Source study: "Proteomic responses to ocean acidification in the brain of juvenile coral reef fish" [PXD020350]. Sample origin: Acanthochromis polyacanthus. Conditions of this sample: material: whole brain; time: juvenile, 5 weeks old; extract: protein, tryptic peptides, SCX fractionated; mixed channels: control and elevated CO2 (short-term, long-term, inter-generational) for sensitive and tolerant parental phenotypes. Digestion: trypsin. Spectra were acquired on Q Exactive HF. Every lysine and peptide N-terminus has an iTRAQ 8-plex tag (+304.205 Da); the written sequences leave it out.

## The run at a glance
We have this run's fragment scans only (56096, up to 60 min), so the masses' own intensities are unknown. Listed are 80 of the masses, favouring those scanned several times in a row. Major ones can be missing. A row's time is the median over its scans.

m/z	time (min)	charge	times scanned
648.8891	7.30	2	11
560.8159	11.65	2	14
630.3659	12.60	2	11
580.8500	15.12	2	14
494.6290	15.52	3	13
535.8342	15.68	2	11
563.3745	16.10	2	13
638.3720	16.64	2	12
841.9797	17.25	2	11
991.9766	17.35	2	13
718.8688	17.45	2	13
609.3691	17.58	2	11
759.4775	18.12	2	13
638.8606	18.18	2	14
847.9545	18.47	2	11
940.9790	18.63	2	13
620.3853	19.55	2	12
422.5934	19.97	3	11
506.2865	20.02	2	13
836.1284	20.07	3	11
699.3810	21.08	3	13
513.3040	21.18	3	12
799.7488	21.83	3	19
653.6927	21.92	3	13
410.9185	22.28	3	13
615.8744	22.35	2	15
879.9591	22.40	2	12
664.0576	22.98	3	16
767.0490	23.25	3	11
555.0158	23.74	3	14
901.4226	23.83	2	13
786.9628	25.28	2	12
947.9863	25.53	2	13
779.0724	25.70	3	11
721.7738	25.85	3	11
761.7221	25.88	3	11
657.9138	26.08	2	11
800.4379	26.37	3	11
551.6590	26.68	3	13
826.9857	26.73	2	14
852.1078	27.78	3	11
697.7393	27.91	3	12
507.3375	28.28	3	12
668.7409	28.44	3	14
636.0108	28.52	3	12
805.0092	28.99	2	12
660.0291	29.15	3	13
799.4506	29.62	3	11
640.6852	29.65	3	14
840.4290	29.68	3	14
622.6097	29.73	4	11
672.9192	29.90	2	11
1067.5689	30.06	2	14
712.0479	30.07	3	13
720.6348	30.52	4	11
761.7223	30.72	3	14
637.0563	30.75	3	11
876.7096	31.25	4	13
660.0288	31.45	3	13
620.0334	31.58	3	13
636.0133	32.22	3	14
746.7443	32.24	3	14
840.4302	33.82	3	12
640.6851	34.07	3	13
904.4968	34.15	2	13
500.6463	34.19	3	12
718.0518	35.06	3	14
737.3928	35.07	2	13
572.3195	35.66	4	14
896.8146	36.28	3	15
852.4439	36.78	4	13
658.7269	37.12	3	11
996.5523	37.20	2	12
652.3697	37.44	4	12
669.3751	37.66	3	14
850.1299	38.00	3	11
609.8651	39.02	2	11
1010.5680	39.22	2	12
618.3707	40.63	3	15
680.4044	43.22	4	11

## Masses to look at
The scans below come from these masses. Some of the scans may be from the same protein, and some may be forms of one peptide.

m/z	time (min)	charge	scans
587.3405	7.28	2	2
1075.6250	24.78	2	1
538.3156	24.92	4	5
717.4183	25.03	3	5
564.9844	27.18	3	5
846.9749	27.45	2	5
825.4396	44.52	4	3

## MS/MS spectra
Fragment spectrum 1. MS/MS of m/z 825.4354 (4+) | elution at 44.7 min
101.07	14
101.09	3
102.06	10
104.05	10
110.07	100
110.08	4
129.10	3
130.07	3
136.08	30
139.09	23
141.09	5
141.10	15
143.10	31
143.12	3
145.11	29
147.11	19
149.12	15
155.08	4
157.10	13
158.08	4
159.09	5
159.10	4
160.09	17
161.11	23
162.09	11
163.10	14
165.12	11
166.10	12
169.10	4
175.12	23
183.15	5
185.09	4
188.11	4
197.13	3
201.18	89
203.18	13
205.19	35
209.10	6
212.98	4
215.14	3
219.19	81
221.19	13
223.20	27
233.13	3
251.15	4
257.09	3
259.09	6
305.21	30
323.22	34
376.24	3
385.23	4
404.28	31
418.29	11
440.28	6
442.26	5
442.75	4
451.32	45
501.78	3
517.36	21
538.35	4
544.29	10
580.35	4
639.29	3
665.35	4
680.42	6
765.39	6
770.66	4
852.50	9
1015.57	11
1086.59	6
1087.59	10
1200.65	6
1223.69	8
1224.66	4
Labelled peaks: no ion series assigned
Proposed sequence: unassigned

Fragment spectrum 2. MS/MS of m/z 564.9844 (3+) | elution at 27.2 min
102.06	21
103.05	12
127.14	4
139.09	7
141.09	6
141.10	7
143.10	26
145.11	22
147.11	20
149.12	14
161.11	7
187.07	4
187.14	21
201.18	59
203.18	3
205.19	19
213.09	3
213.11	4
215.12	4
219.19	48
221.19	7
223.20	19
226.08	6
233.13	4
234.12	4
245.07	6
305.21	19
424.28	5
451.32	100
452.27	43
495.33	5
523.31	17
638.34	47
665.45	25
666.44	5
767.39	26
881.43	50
Labelled peaks:
- y1+, 451.32
- y3+, 665.45
- b2+, 523.31
- b3+, 638.34
- b4+, 767.39
- b5+, 881.43
- a1+, 424.28
- a2+, 495.33
- internal AD, 187.07
- internal DE, 245.07
- imm E, 102.06
- tag ion, 305.21
Proposed sequence: FADENFTLK
Match confidence: high, 99%
Protein: Peptidyl-prolyl cis-trans isomerase (A0A3Q1GLX8)

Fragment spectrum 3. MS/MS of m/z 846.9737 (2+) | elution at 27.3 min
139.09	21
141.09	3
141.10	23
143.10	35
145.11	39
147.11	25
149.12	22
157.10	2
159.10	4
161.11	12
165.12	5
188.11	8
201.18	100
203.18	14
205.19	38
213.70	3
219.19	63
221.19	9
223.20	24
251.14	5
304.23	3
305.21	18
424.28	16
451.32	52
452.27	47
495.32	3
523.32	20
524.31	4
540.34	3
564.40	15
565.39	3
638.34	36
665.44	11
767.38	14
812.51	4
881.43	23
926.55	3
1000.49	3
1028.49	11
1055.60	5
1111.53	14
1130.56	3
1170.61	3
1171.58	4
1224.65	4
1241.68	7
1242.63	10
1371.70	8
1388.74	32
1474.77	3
Same neutral mass as scan 2, in a different charge state and at about the same time. The peaks in common include scan 2's b2+, b3+, b4+, b5+, y1+ and y3+.
Labelled peaks:
- y1+, 451.32
- y2+, 564.40
- y3+, 665.44
- y4+, 812.51
- y5+, 926.55
- y6+, 1055.60
- y7+, 1170.61
- y8+, 1241.68
- b1+, 452.27
- b2+, 523.32
- b3+, 638.34
- b4+, 767.38
- b5+, 881.43
- b6+, 1028.49
- b8+, 1242.63
- y8-NH3+, 1224.65
- b7-H2O+, 1111.53
- a1+, 424.28
- a2+, 495.32
- a6+, 1000.49
- tag ion, 305.21
Proposed sequence: FADENFTLK
Match confidence: high, 99%
Protein: Peptidyl-prolyl cis-trans isomerase (A0A3Q1GLX8)

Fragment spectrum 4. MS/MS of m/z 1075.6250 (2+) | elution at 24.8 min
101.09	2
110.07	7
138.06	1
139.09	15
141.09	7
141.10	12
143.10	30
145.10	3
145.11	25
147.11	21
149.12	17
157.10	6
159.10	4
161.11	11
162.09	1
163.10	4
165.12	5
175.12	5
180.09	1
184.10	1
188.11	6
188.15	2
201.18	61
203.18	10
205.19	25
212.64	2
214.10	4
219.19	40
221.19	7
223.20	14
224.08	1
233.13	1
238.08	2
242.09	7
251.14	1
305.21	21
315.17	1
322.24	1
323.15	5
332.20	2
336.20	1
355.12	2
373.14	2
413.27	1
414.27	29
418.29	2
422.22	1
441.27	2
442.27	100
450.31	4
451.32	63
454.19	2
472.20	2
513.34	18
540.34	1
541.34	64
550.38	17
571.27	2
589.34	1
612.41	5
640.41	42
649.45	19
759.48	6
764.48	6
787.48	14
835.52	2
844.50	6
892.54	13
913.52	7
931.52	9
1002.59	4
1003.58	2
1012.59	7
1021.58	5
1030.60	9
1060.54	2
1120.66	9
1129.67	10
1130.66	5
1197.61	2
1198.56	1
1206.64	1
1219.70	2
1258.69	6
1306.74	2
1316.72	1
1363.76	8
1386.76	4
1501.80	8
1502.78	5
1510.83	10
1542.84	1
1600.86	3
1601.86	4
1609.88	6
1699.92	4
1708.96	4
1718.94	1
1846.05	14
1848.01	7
Labelled peaks:
- y1+, 451.32
- y2+, 550.38
- y3+, 649.45
- y4+, 764.48
- y5+, 835.52
- y6+, 892.54
- y7+, 1021.58
- y8+, 1120.66
- y9+, 1219.70
- y10+, 1306.74
- y11+, 1363.76
- y12+, 1510.83
- y13+, 1609.88
- y14+, 1708.96
- b1+, 442.27
- b2+, 541.34
- b3+, 640.41
- b4+, 787.48
- b5+, 844.50
- b6+, 931.52
- b7+, 1030.60
- b8+, 1129.67
- b9+, 1258.69
- b11+, 1386.76
- b12+, 1501.80
- b13+, 1600.86
- b14+, 1699.92
- y7-H2O+, 1003.58
- b6-H2O+, 913.52
- b7-H2O+, 1012.59
- a1+, 414.27
- a2+, 513.34
- a3+, 612.41
- a4+, 759.48
- internal EGAD, 373.14
- imm H, 110.07
- tag ion, 305.21
- b13+ 13C, 1601.86
Proposed sequence: HVVFGSVVEGADVVK
Match confidence: high, 99%
Protein: Peptidyl-prolyl cis-trans isomerase (A0A3Q1GLX8)

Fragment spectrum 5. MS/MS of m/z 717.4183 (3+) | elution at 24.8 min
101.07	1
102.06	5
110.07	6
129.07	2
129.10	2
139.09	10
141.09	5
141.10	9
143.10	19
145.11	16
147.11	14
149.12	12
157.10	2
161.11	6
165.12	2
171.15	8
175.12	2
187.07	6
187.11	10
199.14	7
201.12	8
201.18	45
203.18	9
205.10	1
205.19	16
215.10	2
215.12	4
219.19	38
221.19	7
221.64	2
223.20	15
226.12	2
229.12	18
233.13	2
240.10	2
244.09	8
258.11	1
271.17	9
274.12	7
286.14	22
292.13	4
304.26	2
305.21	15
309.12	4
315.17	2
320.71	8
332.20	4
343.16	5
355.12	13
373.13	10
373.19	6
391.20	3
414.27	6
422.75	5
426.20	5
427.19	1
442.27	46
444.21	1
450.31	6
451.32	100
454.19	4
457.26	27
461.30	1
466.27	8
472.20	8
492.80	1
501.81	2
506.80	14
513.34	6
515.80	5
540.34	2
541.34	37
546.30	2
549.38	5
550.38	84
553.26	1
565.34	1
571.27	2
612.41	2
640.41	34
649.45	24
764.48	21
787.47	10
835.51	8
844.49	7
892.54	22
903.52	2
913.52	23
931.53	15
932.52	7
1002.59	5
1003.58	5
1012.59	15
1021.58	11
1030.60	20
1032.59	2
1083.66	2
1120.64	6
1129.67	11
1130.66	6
The same neutral mass as scan 4, in a different charge state and at about the same time. Shared peaks include scan 4's y1+, y2+, y3+, y4+, y5+, y6+, y7+ and y8+.
Labelled peaks:
- y1+, 451.32
- y2+, 550.38
- y3+, 649.45
- y4+, 764.48
- y5+, 835.51
- y6+, 892.54
- y7+, 1021.58
- y8+, 1120.64
- b1+, 442.27
- b1++, 221.64
- b2+, 541.34
- b2++, 271.17
- b3+, 640.41
- b3++, 320.71
- b4+, 787.47
- b5+, 844.49
- b5++, 422.75
- b6+, 931.53
- b6++, 466.27
- b7+, 1030.60
- b7++, 515.80
- b8+, 1129.67
- b8++, 565.34
- b6-H2O+, 913.52
- b6-H2O++, 457.26
- b7-H2O+, 1012.59
- b7-H2O++, 506.80
- a1+, 414.27
- a2+, 513.34
- a3+, 612.41
- internal GA-CO, 101.07
- internal GA, 129.07
- internal VV-CO, 171.15
- internal EG, 187.07
- internal SV, 187.11
- internal VV, 199.14
- internal VE-CO, 201.12
- internal DV, 215.10
- internal VE, 229.12
- internal GAD, 244.09
- internal EGA, 258.11
- internal FGS-H2O, 274.12
- internal VEG, 286.14
- internal FGS, 292.13
- internal GADV, 343.16
- internal EGAD, 373.13
- imm E, 102.06
- imm H, 110.07
- tag ion, 305.21
Proposed sequence: HVVFGSVVEGADVVK
Match confidence: high, 99%
Protein: Peptidyl-prolyl cis-trans isomerase (A0A3Q1GLX8)

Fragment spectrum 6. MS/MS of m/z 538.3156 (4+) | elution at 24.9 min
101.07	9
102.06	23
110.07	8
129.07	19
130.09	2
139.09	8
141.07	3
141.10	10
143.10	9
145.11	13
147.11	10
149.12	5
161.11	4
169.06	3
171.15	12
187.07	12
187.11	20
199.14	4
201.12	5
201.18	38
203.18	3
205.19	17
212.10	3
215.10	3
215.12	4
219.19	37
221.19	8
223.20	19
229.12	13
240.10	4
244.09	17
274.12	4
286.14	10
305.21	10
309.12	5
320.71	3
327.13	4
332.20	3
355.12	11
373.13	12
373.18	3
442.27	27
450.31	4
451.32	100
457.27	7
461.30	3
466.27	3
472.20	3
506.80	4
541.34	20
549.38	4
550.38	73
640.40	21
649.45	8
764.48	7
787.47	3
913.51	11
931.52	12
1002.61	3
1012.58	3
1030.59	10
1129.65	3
Same neutral mass as scan 5, in a different charge state and at about the same time. Recurring here: scan 5's b6+, b6++, b7+, b8+, y1+, y2+, y3+ and y4+.
Labelled peaks:
- y1+, 451.32
- y2+, 550.38
- y3+, 649.45
- y4+, 764.48
- b1+, 442.27
- b2+, 541.34
- b3+, 640.40
- b3++, 320.71
- b4+, 787.47
- b6+, 931.52
- b6++, 466.27
- b7+, 1030.59
- b8+, 1129.65
- b6-H2O+, 913.51
- b6-H2O++, 457.27
- b7-H2O+, 1012.58
- b7-H2O++, 506.80
- internal GA-CO, 101.07
- internal GA, 129.07
- internal EG-H2O, 169.06
- internal VV-CO, 171.15
- internal EG, 187.07
- internal SV, 187.11
- internal VV, 199.14
- internal VE-CO, 201.12
- internal DV, 215.10
- internal VE, 229.12
- internal GAD, 244.09
- internal VEG, 286.14
- internal EGAD, 373.13
- imm E, 102.06
- imm H, 110.07
- tag ion, 305.21
Proposed sequence: HVVFGSVVEGADVVK
Match confidence: high, 99%
Protein: Peptidyl-prolyl cis-trans isomerase (A0A3Q1GLX8)

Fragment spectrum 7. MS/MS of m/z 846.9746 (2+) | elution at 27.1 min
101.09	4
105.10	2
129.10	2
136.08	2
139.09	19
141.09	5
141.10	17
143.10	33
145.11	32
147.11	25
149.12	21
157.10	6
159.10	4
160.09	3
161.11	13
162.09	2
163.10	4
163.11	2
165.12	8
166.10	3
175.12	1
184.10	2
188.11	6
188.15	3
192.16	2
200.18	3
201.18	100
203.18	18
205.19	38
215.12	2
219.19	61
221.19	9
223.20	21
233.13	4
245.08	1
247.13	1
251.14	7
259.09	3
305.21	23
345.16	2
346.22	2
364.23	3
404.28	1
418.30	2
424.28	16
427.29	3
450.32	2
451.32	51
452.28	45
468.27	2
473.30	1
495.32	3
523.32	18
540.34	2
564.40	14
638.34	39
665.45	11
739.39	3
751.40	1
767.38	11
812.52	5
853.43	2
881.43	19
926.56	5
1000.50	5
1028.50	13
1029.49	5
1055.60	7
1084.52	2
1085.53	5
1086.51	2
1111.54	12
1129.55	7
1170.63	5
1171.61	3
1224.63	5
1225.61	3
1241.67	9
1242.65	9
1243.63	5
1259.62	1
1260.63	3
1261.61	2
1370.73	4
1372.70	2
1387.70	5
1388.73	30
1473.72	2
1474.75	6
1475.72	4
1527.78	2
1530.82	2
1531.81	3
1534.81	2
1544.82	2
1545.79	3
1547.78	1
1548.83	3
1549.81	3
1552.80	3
The same precursor as scan 3 and at about the same time. Recurring here: that scan's y1+, y2+, y3+, y4+, y5+, y6+, y7+ and y8+.
Labelled peaks:
- y1+, 451.32
- y2+, 564.40
- y3+, 665.45
- y4+, 812.52
- y5+, 926.56
- y6+, 1055.60
- y7+, 1170.63
- y8+, 1241.67
- b1+, 452.28
- b2+, 523.32
- b3+, 638.34
- b4+, 767.38
- b5+, 881.43
- b6+, 1028.50
- b7+, 1129.55
- b7-H2O+, 1111.54
- b8-NH3+, 1225.61
- a1+, 424.28
- a2+, 495.32
- a4+, 739.39
- a6+, 1000.50
- tag ion, 305.21
Proposed sequence: FADENFTLK
Match confidence: high, 99%
Protein: Peptidyl-prolyl cis-trans isomerase (A0A3Q1GLX8)

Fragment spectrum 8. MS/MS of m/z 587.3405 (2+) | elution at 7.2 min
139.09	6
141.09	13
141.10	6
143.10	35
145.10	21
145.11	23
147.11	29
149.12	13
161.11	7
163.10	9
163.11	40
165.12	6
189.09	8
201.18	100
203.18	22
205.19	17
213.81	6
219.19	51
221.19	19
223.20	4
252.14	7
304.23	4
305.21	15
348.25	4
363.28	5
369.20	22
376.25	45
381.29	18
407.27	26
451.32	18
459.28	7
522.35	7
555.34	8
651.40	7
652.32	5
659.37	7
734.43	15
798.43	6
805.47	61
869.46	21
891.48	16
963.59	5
Labelled peaks: no ion series assigned
Proposed sequence: no peptide assigned

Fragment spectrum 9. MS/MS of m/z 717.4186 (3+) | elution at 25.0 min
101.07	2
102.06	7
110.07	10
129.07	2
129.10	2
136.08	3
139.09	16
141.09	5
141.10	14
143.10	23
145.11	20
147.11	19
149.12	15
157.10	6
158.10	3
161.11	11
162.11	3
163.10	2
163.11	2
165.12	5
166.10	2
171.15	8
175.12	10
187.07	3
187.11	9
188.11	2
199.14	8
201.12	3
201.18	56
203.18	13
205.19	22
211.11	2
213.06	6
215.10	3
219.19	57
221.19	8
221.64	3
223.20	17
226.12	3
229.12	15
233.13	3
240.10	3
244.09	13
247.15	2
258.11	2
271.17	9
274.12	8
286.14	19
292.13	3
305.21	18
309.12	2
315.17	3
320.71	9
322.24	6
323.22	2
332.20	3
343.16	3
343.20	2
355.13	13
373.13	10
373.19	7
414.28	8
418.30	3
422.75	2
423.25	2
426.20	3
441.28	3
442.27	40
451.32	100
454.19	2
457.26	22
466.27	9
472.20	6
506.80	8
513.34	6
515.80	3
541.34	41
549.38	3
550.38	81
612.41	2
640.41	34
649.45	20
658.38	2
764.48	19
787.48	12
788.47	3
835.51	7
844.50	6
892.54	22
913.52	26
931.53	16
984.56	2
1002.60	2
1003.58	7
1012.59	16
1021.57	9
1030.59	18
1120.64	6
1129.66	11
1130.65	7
Same neutral mass as scan 6, at another charge and at about the same time. Shared peaks include scan 6's b6+, b6++, b7+, b8+, y1+, y2+, y3+ and y4+.
Labelled peaks:
- y1+, 451.32
- y2+, 550.38
- y3+, 649.45
- y4+, 764.48
- y5+, 835.51
- y6+, 892.54
- y7+, 1021.57
- y8+, 1120.64
- b1+, 442.27
- b1++, 221.64
- b2+, 541.34
- b2++, 271.17
- b3+, 640.41
- b3++, 320.71
- b4+, 787.48
- b5+, 844.50
- b5++, 422.75
- b6+, 931.53
- b6++, 466.27
- b7+, 1030.59
- b7++, 515.80
- b8+, 1129.66
- b10++, 658.38
- b6-H2O+, 913.52
- b6-H2O++, 457.26
- b7-H2O+, 1012.59
- b7-H2O++, 506.80
- a1+, 414.28
- a2+, 513.34
- a3+, 612.41
- a7+, 1002.60
- internal GA-CO, 101.07
- internal GA, 129.07
- internal VV-CO, 171.15
- internal EG, 187.07
- internal SV, 187.11
- internal VV, 199.14
- internal VE-CO, 201.12
- internal VE-H2O, 211.11
- internal DV, 215.10
- internal VE, 229.12
- internal EGA-H2O, 240.10
- internal GAD, 244.09
- internal EGA, 258.11
- internal FGS-H2O, 274.12
- internal VEG, 286.14
- internal FGS, 292.13
- internal GADV, 343.16
- internal EGAD, 373.13
- imm E, 102.06
- imm H, 110.07
- tag ion, 305.21
- internal SV 13C, 188.11
Proposed sequence: HVVFGSVVEGADVVK
Match confidence: high, 99%
Protein: Peptidyl-prolyl cis-trans isomerase (A0A3Q1GLX8)

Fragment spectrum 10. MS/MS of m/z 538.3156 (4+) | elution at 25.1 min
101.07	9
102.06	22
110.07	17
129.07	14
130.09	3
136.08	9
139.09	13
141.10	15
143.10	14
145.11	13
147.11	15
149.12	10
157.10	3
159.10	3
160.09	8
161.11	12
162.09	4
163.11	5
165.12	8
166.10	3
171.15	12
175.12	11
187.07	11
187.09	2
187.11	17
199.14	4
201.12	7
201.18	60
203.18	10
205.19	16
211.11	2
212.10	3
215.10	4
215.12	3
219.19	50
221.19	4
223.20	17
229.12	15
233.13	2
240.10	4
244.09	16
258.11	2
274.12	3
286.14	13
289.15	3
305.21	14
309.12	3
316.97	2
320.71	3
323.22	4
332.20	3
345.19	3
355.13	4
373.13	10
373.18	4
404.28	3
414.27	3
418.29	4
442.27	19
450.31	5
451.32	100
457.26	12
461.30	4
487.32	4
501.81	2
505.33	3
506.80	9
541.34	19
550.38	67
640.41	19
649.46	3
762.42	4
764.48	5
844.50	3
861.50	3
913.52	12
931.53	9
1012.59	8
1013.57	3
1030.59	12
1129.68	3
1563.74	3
The same precursor as scan 6 and at about the same time. The peaks in common include that scan's b3+, b3++, b6+, b7+, y1+, y2+, y3+ and y4+.
Labelled peaks:
- y1+, 451.32
- y2+, 550.38
- y3+, 649.46
- y4+, 764.48
- b1+, 442.27
- b2+, 541.34
- b3+, 640.41
- b3++, 320.71
- b5+, 844.50
- b6+, 931.53
- b7+, 1030.59
- b8+, 1129.68
- b6-H2O+, 913.52
- b6-H2O++, 457.26
- b7-H2O+, 1012.59
- b7-H2O++, 506.80
- a1+, 414.27
- internal EGA-H2O, 240.10
- internal GAD, 244.09
- internal EGA, 258.11
- internal VEG, 286.14
- internal EGAD, 373.13
- imm E, 102.06
- imm H, 110.07
- tag ion, 305.21
Proposed sequence: HVVFGSVVEGADVVK
Match confidence: high, 99%
Protein: Peptidyl-prolyl cis-trans isomerase (A0A3Q1GLX8)

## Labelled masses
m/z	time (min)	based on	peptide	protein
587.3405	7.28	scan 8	unknown	-
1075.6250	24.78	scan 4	HVVFGSVVEGADVVK	Peptidyl-prolyl cis-trans isomerase (A0A3Q1GLX8)
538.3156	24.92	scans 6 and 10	HVVFGSVVEGADVVK	Peptidyl-prolyl cis-trans isomerase (A0A3Q1GLX8)
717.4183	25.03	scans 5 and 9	HVVFGSVVEGADVVK	Peptidyl-prolyl cis-trans isomerase (A0A3Q1GLX8)
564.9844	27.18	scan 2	FADENFTLK	Peptidyl-prolyl cis-trans isomerase (A0A3Q1GLX8)
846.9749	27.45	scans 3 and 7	FADENFTLK	Peptidyl-prolyl cis-trans isomerase (A0A3Q1GLX8)
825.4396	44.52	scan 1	unknown	-

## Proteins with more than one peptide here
- Scans 2, 3, 4, 5, 6, 7, 9 and 10: 2 peptides of Peptidyl-prolyl cis-trans isomerase (A0A3Q1GLX8). These scans cover residues 83-91 and 126-140 of its 165 residues.